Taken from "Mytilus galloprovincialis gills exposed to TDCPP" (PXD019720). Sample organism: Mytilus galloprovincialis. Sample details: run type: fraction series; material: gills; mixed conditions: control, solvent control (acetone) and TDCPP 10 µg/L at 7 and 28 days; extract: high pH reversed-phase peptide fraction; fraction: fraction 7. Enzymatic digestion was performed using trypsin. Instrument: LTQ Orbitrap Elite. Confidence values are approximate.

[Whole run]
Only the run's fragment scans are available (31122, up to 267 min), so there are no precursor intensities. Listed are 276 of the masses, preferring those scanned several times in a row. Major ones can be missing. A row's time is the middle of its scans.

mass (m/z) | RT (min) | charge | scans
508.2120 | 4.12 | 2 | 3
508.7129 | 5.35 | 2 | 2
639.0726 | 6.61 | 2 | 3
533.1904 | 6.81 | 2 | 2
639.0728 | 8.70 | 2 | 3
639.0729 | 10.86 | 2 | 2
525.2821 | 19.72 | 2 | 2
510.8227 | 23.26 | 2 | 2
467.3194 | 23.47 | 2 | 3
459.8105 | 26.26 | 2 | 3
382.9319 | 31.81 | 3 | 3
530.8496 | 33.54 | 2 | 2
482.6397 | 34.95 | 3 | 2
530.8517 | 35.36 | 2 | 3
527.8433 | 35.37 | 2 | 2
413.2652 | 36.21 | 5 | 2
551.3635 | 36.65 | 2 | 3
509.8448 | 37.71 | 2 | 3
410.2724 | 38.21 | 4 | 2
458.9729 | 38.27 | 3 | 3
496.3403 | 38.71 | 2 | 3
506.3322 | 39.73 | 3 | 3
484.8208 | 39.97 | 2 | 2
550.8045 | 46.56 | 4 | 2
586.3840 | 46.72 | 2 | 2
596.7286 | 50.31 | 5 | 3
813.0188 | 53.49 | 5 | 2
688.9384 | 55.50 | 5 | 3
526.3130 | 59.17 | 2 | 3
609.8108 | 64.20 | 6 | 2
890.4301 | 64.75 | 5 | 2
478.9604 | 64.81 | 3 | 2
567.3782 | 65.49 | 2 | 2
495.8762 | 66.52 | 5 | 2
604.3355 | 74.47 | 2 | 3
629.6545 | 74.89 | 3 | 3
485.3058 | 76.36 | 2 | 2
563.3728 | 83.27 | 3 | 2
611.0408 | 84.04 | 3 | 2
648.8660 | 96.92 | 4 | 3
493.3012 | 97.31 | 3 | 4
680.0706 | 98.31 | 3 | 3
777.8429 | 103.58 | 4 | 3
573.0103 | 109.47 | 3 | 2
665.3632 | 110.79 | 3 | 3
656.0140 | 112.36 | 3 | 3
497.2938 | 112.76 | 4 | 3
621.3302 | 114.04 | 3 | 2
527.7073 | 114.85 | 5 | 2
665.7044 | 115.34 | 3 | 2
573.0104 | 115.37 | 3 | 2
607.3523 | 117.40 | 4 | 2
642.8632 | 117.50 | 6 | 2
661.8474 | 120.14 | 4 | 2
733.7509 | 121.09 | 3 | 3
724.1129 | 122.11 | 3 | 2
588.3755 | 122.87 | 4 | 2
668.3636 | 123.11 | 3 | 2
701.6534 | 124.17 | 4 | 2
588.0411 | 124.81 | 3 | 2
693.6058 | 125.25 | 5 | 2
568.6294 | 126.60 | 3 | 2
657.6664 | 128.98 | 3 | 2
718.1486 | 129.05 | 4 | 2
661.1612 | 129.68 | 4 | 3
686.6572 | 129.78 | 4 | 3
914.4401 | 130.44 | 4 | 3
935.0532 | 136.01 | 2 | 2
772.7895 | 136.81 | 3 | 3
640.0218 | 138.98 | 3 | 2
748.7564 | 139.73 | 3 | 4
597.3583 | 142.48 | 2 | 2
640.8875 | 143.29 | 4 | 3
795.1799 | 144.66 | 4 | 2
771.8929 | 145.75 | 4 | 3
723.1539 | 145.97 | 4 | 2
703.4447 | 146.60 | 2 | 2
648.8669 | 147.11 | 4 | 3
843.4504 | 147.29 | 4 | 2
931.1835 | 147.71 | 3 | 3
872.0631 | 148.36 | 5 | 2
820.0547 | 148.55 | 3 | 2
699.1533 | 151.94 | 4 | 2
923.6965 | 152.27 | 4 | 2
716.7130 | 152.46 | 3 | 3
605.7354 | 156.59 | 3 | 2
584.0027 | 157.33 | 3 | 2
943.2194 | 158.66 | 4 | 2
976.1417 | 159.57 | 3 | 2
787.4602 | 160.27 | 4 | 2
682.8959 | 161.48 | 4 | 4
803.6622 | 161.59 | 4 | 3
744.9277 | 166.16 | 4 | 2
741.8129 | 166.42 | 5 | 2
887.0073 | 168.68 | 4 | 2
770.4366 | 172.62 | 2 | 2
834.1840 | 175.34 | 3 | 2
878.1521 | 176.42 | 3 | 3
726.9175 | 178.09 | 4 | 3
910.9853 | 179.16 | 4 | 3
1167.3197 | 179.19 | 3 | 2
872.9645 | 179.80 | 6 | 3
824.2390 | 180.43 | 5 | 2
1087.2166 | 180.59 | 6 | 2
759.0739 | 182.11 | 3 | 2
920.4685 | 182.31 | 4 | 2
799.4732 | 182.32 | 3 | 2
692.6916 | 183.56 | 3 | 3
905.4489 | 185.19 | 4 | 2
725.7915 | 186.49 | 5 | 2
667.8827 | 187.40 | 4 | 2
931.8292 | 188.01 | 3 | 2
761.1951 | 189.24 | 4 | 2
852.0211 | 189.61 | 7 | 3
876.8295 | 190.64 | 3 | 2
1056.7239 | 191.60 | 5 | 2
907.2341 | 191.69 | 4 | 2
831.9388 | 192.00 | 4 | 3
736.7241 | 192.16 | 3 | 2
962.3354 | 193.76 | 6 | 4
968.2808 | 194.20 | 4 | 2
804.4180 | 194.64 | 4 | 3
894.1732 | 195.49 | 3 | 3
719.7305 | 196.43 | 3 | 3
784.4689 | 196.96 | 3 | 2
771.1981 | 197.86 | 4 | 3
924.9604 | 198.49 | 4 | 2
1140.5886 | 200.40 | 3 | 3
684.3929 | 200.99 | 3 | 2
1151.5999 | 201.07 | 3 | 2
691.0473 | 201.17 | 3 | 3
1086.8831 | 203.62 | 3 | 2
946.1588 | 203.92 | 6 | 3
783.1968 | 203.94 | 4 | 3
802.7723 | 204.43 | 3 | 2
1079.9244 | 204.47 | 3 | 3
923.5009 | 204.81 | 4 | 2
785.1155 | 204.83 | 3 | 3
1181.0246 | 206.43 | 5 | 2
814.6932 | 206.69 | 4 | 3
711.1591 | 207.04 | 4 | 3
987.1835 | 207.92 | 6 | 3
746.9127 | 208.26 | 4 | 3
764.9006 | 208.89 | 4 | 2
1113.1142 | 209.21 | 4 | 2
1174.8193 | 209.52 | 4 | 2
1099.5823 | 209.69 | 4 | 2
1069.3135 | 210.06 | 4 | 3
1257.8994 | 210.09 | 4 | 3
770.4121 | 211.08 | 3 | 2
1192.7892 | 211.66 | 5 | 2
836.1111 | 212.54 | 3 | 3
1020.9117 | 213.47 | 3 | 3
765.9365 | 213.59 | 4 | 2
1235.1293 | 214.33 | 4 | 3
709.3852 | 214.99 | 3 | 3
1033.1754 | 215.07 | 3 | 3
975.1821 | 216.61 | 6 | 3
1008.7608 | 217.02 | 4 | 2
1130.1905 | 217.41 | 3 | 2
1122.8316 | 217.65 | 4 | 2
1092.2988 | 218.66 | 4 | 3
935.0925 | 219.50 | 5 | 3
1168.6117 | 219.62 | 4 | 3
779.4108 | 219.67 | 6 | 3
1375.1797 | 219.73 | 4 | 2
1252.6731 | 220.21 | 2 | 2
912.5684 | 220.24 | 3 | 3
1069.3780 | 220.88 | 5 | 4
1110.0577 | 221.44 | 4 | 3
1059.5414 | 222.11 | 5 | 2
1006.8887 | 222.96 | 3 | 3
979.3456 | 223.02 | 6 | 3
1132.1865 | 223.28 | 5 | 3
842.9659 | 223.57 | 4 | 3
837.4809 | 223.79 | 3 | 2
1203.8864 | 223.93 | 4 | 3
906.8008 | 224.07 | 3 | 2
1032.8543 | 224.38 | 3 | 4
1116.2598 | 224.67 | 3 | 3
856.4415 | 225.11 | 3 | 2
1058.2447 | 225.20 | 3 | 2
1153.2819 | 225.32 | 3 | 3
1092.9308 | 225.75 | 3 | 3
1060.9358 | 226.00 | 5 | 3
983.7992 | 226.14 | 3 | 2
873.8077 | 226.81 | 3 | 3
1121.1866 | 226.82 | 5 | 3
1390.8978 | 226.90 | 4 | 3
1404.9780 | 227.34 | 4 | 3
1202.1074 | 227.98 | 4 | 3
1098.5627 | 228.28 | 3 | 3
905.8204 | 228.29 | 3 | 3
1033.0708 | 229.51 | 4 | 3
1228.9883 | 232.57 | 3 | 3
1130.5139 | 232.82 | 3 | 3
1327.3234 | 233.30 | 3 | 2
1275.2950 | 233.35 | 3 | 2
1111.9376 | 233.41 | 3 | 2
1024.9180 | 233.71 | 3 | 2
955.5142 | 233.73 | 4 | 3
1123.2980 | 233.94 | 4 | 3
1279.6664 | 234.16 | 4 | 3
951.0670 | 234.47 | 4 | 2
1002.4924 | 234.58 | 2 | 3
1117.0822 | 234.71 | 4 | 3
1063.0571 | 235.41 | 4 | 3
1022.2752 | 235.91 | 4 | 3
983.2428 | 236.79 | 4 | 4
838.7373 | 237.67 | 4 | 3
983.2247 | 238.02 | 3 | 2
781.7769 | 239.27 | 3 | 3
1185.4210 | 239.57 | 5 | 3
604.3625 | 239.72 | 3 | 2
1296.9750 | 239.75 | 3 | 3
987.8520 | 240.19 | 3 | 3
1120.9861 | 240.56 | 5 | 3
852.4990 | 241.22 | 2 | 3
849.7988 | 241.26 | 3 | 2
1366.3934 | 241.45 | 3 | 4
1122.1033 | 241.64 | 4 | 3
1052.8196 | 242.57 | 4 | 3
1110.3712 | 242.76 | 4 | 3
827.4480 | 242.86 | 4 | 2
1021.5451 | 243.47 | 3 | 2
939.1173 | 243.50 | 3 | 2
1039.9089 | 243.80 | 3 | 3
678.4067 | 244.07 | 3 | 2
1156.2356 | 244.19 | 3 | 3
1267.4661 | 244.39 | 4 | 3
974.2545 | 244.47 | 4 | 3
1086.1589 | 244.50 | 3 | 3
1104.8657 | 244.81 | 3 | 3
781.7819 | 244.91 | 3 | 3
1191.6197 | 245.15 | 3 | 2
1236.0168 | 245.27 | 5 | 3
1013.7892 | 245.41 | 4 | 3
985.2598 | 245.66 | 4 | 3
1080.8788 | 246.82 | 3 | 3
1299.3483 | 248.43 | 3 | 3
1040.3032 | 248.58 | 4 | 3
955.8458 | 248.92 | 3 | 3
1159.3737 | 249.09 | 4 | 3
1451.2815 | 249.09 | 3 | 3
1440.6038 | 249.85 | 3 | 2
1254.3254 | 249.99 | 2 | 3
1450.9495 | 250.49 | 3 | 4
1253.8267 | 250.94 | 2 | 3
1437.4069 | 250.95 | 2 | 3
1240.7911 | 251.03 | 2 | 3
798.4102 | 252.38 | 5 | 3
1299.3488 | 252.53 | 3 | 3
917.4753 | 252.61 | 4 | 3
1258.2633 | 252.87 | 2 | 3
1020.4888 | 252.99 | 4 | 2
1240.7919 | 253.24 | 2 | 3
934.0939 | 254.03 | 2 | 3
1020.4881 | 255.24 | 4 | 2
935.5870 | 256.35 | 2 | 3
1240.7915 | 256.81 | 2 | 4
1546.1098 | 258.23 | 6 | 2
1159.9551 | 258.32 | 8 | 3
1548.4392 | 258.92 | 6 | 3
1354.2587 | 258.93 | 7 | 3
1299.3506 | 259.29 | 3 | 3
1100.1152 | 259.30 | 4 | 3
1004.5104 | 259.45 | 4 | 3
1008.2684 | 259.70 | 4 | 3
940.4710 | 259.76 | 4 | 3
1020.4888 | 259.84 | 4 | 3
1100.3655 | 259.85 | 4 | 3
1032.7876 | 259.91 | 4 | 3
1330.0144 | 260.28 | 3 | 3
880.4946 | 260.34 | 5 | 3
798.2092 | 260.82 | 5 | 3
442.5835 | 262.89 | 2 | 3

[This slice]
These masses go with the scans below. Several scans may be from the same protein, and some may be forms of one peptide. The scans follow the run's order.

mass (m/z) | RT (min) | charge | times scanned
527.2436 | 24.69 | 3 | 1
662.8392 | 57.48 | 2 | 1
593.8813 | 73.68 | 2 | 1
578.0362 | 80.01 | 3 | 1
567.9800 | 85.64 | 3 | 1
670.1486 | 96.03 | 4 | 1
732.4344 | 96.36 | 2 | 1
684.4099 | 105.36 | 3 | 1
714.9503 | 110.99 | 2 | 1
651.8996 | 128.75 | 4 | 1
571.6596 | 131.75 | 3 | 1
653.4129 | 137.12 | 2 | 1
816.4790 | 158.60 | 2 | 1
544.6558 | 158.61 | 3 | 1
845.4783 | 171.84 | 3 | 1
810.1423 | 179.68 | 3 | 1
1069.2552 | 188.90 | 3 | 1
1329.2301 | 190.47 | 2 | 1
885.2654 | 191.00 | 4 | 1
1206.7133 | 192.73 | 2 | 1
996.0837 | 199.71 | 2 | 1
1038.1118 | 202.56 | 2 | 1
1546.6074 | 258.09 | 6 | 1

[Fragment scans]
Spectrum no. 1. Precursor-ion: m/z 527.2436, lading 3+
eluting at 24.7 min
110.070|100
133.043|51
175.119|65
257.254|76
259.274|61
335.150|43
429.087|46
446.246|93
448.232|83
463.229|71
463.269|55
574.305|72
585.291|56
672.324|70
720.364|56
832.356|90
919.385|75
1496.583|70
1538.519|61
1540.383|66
Peak annotations:
175.119 y1
335.150 y2
448.232 y3
585.291 y4
672.324 y5
832.356 y6
919.385 y7
446.246 b2
574.305 b3
110.070 imm(H)
133.043 imm(C(cam))
Shortlist:
1. [+229.1629]-TDQSSC[+57.0215]SHIC[+57.0215]R, almost certain, 99%

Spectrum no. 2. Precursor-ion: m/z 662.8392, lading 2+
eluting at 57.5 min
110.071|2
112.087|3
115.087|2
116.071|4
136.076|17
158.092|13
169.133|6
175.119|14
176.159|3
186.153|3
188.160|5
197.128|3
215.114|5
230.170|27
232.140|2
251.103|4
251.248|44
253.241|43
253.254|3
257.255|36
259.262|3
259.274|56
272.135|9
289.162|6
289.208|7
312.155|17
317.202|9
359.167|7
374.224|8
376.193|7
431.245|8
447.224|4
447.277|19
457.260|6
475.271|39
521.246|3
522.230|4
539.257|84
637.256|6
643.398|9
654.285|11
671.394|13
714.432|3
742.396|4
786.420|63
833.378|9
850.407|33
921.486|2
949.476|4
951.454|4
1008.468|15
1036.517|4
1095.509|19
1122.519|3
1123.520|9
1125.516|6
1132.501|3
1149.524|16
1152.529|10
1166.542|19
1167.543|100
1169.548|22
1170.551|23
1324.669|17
Peak annotations:
175.119 y1
232.140 y2
289.162 y3
376.193 y4
539.257 y5
654.285 y6
850.407 y8
951.454 y9
1008.468 y10
317.202 b1
374.224 b2
475.271 b3
671.394 b5
786.420 b6
949.476 b7
1036.517 b8
158.092 y1-NH3
215.114 y2-NH3
272.135 y3-NH3
359.167 y4-NH3
521.246 y5-H2O
522.230 y5-NH3
637.256 y6-NH3
833.378 y8-NH3
457.260 b3-H2O
289.208 a1
447.277 a3
643.398 a5
921.486 a7
1324.669 parent
169.133 internal PV-CO
197.128 internal PV
251.103 internal YS
312.155 internal PVD
112.087 imm(R-NH3)
136.076 imm(Y)
230.170 intact tag
Shortlist:
1. [+229.1629]-SGTPVDYSGGR, almost certain, 99%

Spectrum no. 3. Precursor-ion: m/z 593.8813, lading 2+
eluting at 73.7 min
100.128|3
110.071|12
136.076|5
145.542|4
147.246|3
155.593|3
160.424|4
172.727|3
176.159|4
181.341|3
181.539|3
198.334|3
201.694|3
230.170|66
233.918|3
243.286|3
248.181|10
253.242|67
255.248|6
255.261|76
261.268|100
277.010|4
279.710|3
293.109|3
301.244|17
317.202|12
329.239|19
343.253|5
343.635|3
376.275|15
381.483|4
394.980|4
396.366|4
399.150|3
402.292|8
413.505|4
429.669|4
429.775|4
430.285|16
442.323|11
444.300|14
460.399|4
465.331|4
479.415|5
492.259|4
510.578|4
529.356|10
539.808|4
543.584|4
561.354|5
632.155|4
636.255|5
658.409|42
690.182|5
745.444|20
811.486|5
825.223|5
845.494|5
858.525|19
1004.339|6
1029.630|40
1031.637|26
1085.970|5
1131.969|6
Peak annotations:
376.275 y1
561.354 y3
658.409 y4
745.444 y5
858.525 y6
329.239 b1
442.323 b2
529.356 b3
811.486 b6
301.244 a1
230.170 intact tag
Shortlist:
1. [+229.1629]-VISPGQK[+229.1629], highly likely, 95%

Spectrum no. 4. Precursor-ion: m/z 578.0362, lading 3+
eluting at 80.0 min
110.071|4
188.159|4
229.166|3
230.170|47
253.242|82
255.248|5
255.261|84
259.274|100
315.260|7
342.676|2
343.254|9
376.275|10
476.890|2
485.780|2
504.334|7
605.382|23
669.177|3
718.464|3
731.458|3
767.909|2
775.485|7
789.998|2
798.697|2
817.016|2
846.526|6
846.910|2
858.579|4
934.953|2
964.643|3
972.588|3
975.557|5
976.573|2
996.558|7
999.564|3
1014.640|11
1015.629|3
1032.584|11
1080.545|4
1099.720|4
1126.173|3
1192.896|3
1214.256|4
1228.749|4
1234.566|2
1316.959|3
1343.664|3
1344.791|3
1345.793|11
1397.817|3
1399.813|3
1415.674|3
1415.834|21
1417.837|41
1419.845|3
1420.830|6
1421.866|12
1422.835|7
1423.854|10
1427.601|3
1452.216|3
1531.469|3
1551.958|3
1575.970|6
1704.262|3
Peak annotations:
376.275 y1
504.334 y2
605.382 y3
718.464 y4
775.485 y5
846.526 y6
975.557 y7
1032.584 y8
343.254 b1
1014.640 b6
1228.749 b8
315.260 a1
230.170 intact tag
Shortlist:
1. [+229.1629]-LK[+229.1629]GEAGITQK[+229.1629], almost certain, 99%

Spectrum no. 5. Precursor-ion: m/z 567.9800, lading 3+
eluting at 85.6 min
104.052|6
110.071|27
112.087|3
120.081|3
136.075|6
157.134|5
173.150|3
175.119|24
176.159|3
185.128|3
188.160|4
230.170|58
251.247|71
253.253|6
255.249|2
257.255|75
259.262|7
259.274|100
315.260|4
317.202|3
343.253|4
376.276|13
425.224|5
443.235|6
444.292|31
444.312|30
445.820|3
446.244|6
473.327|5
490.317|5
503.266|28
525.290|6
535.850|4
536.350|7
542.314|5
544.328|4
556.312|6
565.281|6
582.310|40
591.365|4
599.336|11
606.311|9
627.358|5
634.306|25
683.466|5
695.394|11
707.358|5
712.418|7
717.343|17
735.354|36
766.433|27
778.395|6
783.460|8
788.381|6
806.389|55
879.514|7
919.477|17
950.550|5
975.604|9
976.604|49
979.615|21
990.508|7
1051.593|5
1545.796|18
Peak annotations:
175.119 y1
542.314 y4
599.336 y5
712.418 y6
783.460 y7
317.202 b1
446.244 b2
503.266 b3
634.306 b4
735.354 b5
806.389 b6
919.477 b7
990.508 b8
525.290 y4-NH3
582.310 y5-NH3
695.394 y6-NH3
766.433 y7-NH3
879.514 y8-NH3
950.550 y9-NH3
1051.593 y10-NH3
717.343 b5-H2O
788.381 b6-H2O
606.311 a4
707.358 a5
778.395 a6
425.224 internal GPNR
104.052 imm(M)
112.087 imm(R-NH3)
230.170 intact tag
Shortlist:
1. [+229.1629]-SEGMTALAIGPNRR, almost certain, 99%

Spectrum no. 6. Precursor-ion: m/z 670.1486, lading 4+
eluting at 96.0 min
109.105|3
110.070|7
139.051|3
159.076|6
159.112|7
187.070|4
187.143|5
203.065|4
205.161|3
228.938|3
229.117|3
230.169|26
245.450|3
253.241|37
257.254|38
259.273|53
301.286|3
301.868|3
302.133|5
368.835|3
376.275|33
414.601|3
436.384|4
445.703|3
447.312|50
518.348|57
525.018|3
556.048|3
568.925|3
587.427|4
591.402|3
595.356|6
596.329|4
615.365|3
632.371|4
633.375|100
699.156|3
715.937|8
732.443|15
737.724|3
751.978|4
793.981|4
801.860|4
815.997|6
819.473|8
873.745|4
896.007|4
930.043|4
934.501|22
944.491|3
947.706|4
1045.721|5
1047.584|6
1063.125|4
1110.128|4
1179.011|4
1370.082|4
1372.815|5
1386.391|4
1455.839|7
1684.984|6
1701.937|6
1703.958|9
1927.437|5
Peak annotations:
376.275 y1
447.312 y2
518.348 y3
633.375 y4
732.443 y5
819.473 y6
934.501 y7
1047.584 y8
587.427 b1
1045.721 b3
715.937 b7²⁺
815.997 b9²⁺
615.365 y4-H2O
591.402 b5-H2O²⁺
159.076 internal TG
187.070 internal DA
203.065 internal DS
229.117 internal LD
302.133 internal DSV
230.169 intact tag
Shortlist:
1. [+229.1629]-K[+229.1629]K[+229.1629]TGPAC[+57.0215]VTLDSVDAAK[+229.1629], almost certain, 99%

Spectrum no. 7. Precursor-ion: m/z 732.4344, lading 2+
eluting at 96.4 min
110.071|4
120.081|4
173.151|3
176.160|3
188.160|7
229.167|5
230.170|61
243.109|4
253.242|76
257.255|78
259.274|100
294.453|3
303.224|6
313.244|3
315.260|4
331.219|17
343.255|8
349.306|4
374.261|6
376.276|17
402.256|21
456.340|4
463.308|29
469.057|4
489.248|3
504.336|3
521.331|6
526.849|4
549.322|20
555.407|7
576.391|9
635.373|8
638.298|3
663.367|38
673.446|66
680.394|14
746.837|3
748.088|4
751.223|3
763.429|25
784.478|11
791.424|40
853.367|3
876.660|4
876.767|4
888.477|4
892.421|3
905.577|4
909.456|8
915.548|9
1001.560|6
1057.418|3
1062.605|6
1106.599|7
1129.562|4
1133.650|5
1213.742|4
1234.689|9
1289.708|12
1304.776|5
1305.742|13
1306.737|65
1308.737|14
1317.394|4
Peak annotations:
376.276 y1
463.308 y2
576.391 y3
673.446 y4
915.548 y6
1062.605 y7
1133.650 y8
331.219 b1
402.256 b2
549.322 b3
663.367 b4
791.424 b5
888.477 b6
1001.560 b7
784.478 y5-NH3
303.224 a1
374.261 a2
521.331 a3
635.373 a4
763.429 a5
120.081 imm(F)
230.170 intact tag
Shortlist:
1. [+229.1629]-TAFNQPISK[+229.1629], almost certain, 99%

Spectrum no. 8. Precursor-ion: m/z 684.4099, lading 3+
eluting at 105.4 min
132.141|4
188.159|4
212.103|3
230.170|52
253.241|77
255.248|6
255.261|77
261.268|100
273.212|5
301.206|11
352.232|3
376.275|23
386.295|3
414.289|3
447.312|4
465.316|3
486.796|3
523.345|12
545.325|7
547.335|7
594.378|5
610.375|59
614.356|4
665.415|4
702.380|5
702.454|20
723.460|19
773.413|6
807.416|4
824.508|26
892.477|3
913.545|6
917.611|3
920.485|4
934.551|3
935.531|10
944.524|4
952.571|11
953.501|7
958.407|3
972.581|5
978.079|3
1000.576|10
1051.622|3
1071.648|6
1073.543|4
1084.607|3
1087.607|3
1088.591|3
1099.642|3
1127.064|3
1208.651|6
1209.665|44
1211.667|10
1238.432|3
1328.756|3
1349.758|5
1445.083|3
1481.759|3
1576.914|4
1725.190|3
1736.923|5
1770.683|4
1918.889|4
Peak annotations:
376.275 y1
523.345 y2
610.375 y3
723.460 y4
824.508 y5
952.571 y6
1051.622 y7
1349.758 y10
702.454 b2
913.545 b4
1000.576 b5
1099.642 b6
614.356 b7²⁺
1328.756 b8
934.551 y6-H2O
935.531 y6-NH3
972.581 a5
1071.648 a6
230.170 intact tag
Shortlist:
1. [+229.1629]-K[+229.1629]DPNSVQTISFK[+229.1629], almost certain, 99%

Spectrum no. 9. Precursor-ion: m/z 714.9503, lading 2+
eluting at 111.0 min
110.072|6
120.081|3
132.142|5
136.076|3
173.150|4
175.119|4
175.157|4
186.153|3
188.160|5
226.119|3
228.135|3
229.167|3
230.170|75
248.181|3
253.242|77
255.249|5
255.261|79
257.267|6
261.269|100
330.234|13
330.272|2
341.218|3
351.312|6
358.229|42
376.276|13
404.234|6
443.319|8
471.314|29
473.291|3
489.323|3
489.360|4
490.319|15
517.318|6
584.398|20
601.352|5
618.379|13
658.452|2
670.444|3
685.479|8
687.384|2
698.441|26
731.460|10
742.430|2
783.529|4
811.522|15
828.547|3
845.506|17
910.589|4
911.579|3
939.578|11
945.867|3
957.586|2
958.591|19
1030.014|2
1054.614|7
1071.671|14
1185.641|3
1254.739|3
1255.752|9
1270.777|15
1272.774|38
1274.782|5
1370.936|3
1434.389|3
Peak annotations:
376.276 y1
490.319 y2
618.379 y3
731.460 y4
845.506 y5
958.591 y6
1071.671 y7
358.229 b1
471.314 b2
584.398 b3
698.441 b4
811.522 b5
939.578 b6
473.291 y2-NH3
601.352 y3-NH3
330.234 a1
443.319 a2
670.444 a4
783.529 a5
341.218 internal ILN
230.170 intact tag
Shortlist:
1. [+229.1629]-QILNLQNK[+229.1629], almost certain, 99%

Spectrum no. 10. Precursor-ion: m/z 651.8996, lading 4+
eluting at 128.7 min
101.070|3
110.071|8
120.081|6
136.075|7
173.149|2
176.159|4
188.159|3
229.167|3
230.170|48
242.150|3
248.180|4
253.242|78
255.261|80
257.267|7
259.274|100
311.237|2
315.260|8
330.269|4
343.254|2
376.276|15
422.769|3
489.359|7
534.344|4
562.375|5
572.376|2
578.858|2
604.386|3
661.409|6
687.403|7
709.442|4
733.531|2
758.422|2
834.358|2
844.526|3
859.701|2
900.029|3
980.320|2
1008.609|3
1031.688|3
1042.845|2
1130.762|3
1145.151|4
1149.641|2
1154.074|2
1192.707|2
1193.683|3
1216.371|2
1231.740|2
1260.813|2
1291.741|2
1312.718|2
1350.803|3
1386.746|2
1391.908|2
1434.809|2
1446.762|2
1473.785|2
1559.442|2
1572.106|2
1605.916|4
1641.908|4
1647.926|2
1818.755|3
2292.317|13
Peak annotations:
376.276 y1
733.531 y2
1031.688 y5
1130.762 y6
1647.926 y10
343.254 b1
1473.785 b8
315.260 a1
101.070 imm(Q)
230.170 intact tag
Shortlist:
1. [+229.1629]-IK[+229.1629]QQMEQEVANIK[+229.1629]K[+229.1629] at M+1, more likely than not, 80%

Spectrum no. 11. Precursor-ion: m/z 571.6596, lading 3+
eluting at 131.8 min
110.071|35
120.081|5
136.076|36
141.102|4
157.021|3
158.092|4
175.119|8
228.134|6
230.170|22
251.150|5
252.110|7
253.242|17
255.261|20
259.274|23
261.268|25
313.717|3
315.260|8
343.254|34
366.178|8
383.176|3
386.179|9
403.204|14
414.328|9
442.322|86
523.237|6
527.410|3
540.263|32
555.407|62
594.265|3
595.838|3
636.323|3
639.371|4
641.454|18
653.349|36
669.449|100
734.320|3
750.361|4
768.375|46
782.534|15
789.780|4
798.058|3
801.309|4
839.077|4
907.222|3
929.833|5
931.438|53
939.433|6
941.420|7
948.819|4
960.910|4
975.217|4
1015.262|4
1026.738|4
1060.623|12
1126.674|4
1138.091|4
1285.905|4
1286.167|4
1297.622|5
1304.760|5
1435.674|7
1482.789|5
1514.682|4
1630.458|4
Peak annotations:
175.119 y1
403.204 y3
540.263 y4
653.349 y5
768.375 y6
931.438 y7
636.323 y10²⁺
343.254 b1
442.322 b2
555.407 b3
669.449 b4
782.534 b5
1060.623 b7
158.092 y1-NH3
386.179 y3-NH3
523.237 y4-NH3
750.361 y6-H2O
315.260 a1
414.328 a2
527.410 a3
641.454 a4
228.134 internal IN
251.150 internal LH
252.110 internal HN
366.178 internal DLH
110.071 imm(H)
136.076 imm(Y)
230.170 intact tag
Shortlist:
1. [+229.1629]-LVINIYDLHNNR, almost certain, 99%

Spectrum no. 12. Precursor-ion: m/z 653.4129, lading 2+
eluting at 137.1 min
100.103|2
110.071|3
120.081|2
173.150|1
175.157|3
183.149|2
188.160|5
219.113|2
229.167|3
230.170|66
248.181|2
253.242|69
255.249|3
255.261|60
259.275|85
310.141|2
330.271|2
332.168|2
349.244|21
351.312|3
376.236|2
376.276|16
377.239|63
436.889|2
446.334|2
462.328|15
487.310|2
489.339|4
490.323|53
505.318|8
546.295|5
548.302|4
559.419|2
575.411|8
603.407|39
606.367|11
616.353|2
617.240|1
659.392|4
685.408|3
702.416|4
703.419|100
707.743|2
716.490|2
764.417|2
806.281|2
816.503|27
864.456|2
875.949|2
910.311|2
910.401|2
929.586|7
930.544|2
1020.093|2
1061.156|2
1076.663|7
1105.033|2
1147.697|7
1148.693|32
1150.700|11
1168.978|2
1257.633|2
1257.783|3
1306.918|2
Peak annotations:
376.276 y1
505.318 y2
606.367 y3
703.419 y4
816.503 y5
929.586 y6
377.239 b1
490.323 b2
603.407 b3
930.544 b6
487.310 y2-H2O
685.408 y4-H2O
349.244 a1
462.328 a2
575.411 a3
120.081 imm(F)
230.170 intact tag
Shortlist:
1. [+229.1629]-FILPTEK[+229.1629], almost certain, 99%

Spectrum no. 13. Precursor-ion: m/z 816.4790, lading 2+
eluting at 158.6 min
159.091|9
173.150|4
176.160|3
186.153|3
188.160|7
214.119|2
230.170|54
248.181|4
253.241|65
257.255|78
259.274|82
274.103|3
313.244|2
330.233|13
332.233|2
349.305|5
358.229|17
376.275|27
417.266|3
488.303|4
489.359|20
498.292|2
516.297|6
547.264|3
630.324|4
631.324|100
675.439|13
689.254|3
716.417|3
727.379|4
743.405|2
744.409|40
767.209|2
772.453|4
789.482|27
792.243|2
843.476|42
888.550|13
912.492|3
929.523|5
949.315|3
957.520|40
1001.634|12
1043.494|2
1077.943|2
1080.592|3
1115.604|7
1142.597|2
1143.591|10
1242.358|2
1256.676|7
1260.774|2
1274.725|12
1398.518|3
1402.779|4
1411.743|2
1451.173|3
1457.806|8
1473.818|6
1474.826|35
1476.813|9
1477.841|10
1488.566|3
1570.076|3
Peak annotations:
376.275 y1
489.359 y2
675.439 y3
789.482 y4
888.550 y5
1001.634 y6
1274.725 y9
358.229 b1
516.297 b3
631.324 b4
744.409 b5
843.476 b6
957.520 b7
1143.591 b8
1256.676 b9
772.453 y4-NH3
498.292 b3-H2O
727.379 b5-NH3
330.233 a1
417.266 a2
488.303 a3
716.417 a5
929.523 a7
1115.604 a8
214.119 internal VN
274.103 internal SAD
159.091 imm(W)
230.170 intact tag
Shortlist:
1. [+229.1629]-QSADIVNWLK[+229.1629], almost certain, 99%

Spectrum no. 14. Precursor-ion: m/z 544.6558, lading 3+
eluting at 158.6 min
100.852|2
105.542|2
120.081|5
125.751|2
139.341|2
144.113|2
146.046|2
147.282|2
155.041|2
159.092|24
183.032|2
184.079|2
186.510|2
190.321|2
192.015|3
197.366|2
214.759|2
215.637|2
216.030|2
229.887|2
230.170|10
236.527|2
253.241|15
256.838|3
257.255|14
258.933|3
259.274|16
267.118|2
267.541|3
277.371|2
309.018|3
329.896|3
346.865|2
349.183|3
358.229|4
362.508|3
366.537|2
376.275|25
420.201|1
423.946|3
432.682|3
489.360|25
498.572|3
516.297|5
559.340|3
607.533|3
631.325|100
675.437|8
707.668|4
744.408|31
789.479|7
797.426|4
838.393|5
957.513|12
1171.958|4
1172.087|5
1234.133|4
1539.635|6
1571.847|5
Same neutral mass as scan 13, at another charge and at about the same time. Recurring here: that scan's b3, b4, b5, b7, y1, y2, y3 and y4.
Peak annotations:
376.275 y1
489.360 y2
675.437 y3
789.479 y4
358.229 b1
516.297 b3
631.325 b4
744.408 b5
957.513 b7
159.092 imm(W)
230.170 intact tag
Shortlist:
1. [+229.1629]-QSADIVNWLK[+229.1629], almost certain, 99%

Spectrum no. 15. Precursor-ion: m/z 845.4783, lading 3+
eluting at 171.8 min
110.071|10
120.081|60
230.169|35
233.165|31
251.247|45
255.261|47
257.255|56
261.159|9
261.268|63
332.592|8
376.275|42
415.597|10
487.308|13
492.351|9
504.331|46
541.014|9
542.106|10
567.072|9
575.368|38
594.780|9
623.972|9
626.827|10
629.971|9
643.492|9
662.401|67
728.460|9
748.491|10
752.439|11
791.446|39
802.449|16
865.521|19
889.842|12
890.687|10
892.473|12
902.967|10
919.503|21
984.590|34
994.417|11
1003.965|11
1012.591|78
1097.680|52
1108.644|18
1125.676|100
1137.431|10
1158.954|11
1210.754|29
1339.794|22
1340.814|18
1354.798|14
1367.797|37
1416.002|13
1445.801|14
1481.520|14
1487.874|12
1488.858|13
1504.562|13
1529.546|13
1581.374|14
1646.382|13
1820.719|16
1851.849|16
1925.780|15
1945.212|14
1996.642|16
Peak annotations:
376.275 y1
504.331 y2
575.368 y3
662.401 y4
791.446 y5
919.503 y6
261.159 b2
802.449 b7
1012.591 b9
1125.676 b10
1367.797 b12
487.308 y2-NH3
1108.644 b10-NH3
233.165 a2
984.590 a9
1097.680 a10
120.081 imm(F)
230.169 intact tag
Shortlist:
1. FISANRLPLIIEFTQESAQK[+229.1629], almost certain, 99%

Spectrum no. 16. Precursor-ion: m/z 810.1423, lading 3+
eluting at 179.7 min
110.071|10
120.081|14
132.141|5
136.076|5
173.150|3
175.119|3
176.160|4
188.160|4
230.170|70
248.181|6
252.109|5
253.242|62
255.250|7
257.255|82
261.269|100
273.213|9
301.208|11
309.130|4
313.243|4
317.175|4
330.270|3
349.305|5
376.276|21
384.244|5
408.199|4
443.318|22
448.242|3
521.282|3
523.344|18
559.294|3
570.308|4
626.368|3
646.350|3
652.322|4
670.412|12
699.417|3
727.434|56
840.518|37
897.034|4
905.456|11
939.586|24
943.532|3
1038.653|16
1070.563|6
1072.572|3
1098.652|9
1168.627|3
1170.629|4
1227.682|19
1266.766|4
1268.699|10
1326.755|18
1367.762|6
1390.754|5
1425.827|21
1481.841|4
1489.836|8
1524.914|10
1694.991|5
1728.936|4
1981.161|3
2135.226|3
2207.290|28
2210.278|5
Peak annotations:
376.276 y1
523.344 y2
670.412 y3
727.434 y4
840.518 y5
939.586 y6
1038.653 y7
1266.766 y9
1981.161 y13
301.208 b1
448.242 b2
646.350 b7²⁺
1390.754 b8
1489.836 b9
384.244 b2-CH4SO
626.368 b4-CH4SO
1098.652 b6-CH4SO
1425.827 b9-CH4SO
273.213 a1
120.081 imm(F)
230.170 intact tag
Shortlist:
1. [+229.1629]-AM[+15.9949]IEK[+229.1629]DEVVVIGFFK[+229.1629], almost certain, 99%

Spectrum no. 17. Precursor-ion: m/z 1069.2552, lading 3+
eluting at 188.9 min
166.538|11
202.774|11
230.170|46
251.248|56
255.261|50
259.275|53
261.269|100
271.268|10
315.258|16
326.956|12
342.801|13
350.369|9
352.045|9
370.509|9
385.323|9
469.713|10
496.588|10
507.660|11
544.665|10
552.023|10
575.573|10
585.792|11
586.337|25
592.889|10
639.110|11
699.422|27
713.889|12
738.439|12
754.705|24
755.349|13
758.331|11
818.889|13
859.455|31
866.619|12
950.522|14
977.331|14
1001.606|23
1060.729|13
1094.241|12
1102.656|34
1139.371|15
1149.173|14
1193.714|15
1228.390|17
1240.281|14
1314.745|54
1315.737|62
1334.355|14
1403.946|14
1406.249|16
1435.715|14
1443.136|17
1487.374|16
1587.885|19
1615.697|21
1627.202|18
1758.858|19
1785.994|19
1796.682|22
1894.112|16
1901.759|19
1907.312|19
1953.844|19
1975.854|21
Peak annotations:
1001.606 y9
1102.656 y10
1314.745 y12
586.337 b3
699.422 b4
859.455 b5
1435.715 b11
315.258 a1
230.170 intact tag
Shortlist:
1. [+229.1629]-LNEIC[+57.0215]VSTSDSVK[+229.1629]PDTPLLFSGLVR, highly likely, 90%

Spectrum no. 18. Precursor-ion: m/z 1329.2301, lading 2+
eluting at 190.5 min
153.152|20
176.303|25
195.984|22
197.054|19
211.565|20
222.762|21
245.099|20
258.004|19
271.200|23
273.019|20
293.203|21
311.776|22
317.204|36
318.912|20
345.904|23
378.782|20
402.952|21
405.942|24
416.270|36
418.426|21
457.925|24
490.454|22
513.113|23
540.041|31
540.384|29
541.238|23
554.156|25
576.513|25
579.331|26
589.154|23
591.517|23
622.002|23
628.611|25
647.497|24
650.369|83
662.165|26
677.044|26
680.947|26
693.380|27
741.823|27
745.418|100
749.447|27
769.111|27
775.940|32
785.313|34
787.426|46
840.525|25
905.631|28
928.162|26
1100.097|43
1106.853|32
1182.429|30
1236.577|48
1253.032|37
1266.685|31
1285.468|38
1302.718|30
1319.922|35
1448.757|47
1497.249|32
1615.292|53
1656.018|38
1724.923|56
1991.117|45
Peak annotations:
745.418 y7
317.204 b1
416.270 b2
579.331 b3
650.369 b4
787.426 b5
Shortlist:
1. [+229.1629]-SVYAHFPINVVLLDN[+0.9840]GTAVEIR, more likely than not, 65%

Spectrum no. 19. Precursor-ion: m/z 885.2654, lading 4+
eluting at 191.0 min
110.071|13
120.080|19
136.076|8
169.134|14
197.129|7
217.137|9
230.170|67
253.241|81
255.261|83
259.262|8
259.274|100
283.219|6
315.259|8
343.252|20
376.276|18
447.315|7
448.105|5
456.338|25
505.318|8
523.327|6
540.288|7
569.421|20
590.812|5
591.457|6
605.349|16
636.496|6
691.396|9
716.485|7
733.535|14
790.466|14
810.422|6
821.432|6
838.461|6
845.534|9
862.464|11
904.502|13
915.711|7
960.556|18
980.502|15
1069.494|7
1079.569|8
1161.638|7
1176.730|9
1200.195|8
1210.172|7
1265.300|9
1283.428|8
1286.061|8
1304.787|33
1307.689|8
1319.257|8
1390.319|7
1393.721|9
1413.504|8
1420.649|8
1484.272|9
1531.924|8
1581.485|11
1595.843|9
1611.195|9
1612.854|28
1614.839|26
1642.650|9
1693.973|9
Peak annotations:
376.276 y1
733.535 y2
1176.730 y6
1304.787 y8
1531.924 y10
904.502 y12²⁺
343.252 b1
456.338 b2
569.421 b3
716.485 b4
845.534 b5
960.556 b6
315.259 a1
120.080 imm(F)
230.170 intact tag
Shortlist:
1. [+229.1629]-LLLFEN[+0.9840]GEIK[+229.1629]NEFNIGASLQDK[+229.1629]K[+229.1629], highly likely, 90%

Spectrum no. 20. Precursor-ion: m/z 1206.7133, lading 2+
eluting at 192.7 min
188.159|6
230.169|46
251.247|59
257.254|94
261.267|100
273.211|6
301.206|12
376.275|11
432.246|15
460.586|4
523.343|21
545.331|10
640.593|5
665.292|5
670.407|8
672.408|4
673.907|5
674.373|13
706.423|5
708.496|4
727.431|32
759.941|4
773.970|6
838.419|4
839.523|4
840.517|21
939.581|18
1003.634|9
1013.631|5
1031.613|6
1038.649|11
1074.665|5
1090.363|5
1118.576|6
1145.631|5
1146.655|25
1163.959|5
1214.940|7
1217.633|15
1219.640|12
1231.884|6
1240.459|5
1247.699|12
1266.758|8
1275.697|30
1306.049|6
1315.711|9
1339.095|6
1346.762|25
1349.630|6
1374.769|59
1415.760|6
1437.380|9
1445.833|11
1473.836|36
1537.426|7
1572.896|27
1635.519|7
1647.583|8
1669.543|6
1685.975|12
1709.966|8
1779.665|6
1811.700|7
Against scan 16, the neutral mass is about 15.99 Da lighter. Recurring here: that scan's y1, y2, y3, y4, y5, y6, y7 and y9. Moved by the same mass: scan 16's b2 to 432.246, b8 to 1374.769, b9 to 1473.836.
Peak annotations:
376.275 y1
523.343 y2
670.407 y3
727.431 y4
840.517 y5
939.581 y6
1038.649 y7
1266.758 y9
301.206 b1
432.246 b2
545.331 b3
674.373 b4
1031.613 b5
1146.655 b6
1275.697 b7
1374.769 b8
1473.836 b9
1572.896 b10
1685.975 b11
1013.631 b5-H2O
273.211 a1
1003.634 a5
1247.699 a7
1346.762 a8
1445.833 a9
230.169 intact tag
Shortlist:
1. [+229.1629]-AMIEK[+229.1629]DEVVVIGFFK[+229.1629], almost certain, 99%

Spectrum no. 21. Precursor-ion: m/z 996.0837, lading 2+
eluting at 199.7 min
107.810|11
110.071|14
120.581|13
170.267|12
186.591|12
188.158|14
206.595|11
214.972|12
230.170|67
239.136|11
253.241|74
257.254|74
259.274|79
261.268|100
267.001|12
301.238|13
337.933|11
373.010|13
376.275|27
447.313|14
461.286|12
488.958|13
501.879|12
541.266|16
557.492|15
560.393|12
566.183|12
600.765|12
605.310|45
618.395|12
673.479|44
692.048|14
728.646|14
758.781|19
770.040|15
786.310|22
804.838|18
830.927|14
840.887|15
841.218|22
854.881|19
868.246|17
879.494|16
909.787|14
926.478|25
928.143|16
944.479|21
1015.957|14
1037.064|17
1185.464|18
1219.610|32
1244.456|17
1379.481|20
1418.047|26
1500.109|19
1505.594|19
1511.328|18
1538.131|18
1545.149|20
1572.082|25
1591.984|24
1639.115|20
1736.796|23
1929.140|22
Peak annotations:
376.275 y1
447.313 y2
560.393 y3
673.479 y4
605.310 b4
944.479 b7
1219.610 b9
926.478 b7-H2O
230.170 intact tag
Shortlist:
1. [+229.1629]-SSSNPLEQFVLLAK[+229.1629], almost certain, 99%

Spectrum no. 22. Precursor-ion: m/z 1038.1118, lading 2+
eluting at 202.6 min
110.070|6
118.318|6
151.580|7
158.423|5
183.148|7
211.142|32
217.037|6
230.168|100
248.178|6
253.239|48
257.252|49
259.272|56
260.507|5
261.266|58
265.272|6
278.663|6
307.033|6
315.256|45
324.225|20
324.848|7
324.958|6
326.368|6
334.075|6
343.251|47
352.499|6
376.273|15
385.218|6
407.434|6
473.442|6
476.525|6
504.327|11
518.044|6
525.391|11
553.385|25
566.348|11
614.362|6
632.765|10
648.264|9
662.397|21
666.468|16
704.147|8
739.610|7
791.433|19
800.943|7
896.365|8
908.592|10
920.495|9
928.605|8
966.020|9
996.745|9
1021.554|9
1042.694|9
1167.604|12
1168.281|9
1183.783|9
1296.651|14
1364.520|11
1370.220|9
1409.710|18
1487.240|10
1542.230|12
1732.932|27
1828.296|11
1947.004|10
Compared with scan 15, the neutral mass is about 459.20 Da lighter. Shared peaks include that scan's y1, y2, y4 and y5. Moved by the same mass: scan 15's b7 to 343.251 (b1 here), b9 to 553.385 (b3 here), b10 to 666.468 (b4 here), b12 to 908.592 (b6 here).
Peak annotations:
376.273 y1
504.327 y2
662.397 y4
791.433 y5
1167.604 y8
1296.651 y9
1732.932 y13
343.251 b1
553.385 b3
666.468 b4
908.592 b6
315.256 a1
525.391 a3
324.225 internal PLI
566.348 internal PLIIE
230.168 intact tag
Shortlist:
1. [+229.1629]-LPLIIEFTQESAQK[+229.1629], almost certain, 99%

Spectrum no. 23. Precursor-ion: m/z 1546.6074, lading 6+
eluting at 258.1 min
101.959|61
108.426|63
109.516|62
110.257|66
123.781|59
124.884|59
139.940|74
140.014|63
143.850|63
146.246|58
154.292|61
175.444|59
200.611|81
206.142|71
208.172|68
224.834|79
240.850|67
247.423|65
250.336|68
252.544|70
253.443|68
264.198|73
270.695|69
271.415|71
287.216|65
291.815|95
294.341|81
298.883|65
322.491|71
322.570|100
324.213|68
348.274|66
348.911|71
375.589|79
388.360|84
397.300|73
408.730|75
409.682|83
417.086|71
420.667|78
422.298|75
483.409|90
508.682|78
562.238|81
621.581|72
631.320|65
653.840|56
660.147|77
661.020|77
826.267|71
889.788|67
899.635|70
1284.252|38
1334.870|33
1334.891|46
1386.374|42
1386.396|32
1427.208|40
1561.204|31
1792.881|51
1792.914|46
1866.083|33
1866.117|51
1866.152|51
Peak annotations: -
Shortlist: no reliable match

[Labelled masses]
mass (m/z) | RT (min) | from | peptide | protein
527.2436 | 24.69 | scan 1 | [+229.1629]-TDQSSC[+57.0215]SHIC[+57.0215]R | Fibulin 1/2 (A0A8B6H7I9)
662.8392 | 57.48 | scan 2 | [+229.1629]-SGTPVDYSGGR | Protein disulfide-isomerase (A0A8B6EJ02)
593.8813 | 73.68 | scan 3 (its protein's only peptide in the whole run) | [+229.1629]-VISPGQK[+229.1629] | Tubulin epsilon and delta complex protein 1 domain-containing protein (A0A8B6FS80) (rests on one peptide)
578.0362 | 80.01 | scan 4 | [+229.1629]-LK[+229.1629]GEAGITQK[+229.1629] | EML-like second beta-propeller domain-containing protein (A0A8B6GWZ7)
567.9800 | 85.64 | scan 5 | [+229.1629]-SEGMTALAIGPNRR | EML-like second beta-propeller domain-containing protein (A0A8B6GWZ7)
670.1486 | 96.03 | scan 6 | [+229.1629]-K[+229.1629]K[+229.1629]TGPAC[+57.0215]VTLDSVDAAK[+229.1629] | Protein disulfide-isomerase (A0A8B6EJ02)
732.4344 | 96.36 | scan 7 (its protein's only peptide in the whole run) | [+229.1629]-TAFNQPISK[+229.1629] | Short-chain specific acyl-CoA dehydrogenase, mitochondrial (A0A8B6E2Q4) (rests on one peptide)
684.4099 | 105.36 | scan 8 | [+229.1629]-K[+229.1629]DPNSVQTISFK[+229.1629] | EML-like second beta-propeller domain-containing protein (A0A8B6GWZ7)
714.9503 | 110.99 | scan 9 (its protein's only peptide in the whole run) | [+229.1629]-QILNLQNK[+229.1629] | Coiled-coil domain-containing protein 169 (A0A8B6GUV7) (rests on one peptide)
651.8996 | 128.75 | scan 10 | [+229.1629]-IK[+229.1629]QQMEQEVANIK[+229.1629]K[+229.1629] at M+1 (uncertain) | COP9 signalosome complex subunit 7 (A0A8B6D2R9), if the peptide is right
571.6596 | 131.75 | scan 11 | [+229.1629]-LVINIYDLHNNR | EML-like second beta-propeller domain-containing protein (A0A8B6GWZ7)
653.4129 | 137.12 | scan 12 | [+229.1629]-FILPTEK[+229.1629] | EML-like second beta-propeller domain-containing protein (A0A8B6GWZ7)
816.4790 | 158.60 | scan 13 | [+229.1629]-QSADIVNWLK[+229.1629] | Protein disulfide-isomerase (A0A8B6EJ02)
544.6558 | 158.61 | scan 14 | [+229.1629]-QSADIVNWLK[+229.1629] | Protein disulfide-isomerase (A0A8B6EJ02)
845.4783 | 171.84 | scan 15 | FISANRLPLIIEFTQESAQK[+229.1629] | Protein disulfide-isomerase (A0A8B6EJ02)
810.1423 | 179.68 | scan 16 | [+229.1629]-AM[+15.9949]IEK[+229.1629]DEVVVIGFFK[+229.1629] | Protein disulfide-isomerase (A0A8B6EJ02)
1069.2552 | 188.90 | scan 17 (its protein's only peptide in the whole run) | [+229.1629]-LNEIC[+57.0215]VSTSDSVK[+229.1629]PDTPLLFSGLVR | Vitellogenin domain-containing protein (A0A8B6HLJ4) (rests on one peptide)
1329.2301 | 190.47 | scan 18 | [+229.1629]-SVYAHFPINVVLLDN[+0.9840]GTAVEIR (uncertain) | Large ribosomal subunit protein uL6 (A0A8B6D5A0), if the peptide is right
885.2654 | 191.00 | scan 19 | [+229.1629]-LLLFEN[+0.9840]GEIK[+229.1629]NEFNIGASLQDK[+229.1629]K[+229.1629] | EML-like second beta-propeller domain-containing protein (A0A8B6GWZ7)
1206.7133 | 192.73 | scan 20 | [+229.1629]-AMIEK[+229.1629]DEVVVIGFFK[+229.1629] | Protein disulfide-isomerase (A0A8B6EJ02)
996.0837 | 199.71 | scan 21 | [+229.1629]-SSSNPLEQFVLLAK[+229.1629] | COP9 signalosome complex subunit 7 (A0A8B6D2R9)
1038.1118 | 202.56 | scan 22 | [+229.1629]-LPLIIEFTQESAQK[+229.1629] | Protein disulfide-isomerase (A0A8B6EJ02)
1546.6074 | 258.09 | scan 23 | no label | -

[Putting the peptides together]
- Scans 2, 6, 13, 14, 15, 16, 20 and 22: 6 peptides of Protein disulfide-isomerase (MGAL_10B011470, A0A8B6EJ02). These scans cover residues 106-158 and 224-243 of its 497 residues.
- Scans 4, 5, 8, 11, 12 and 19: 6 peptides of EML-like second beta-propeller domain-containing protein (MGAL_10B092170B, A0A8B6GWZ7). These scans cover residues 108-128, 139-150, 278-300, 928-937 and 1209-1220 of its 1274 residues.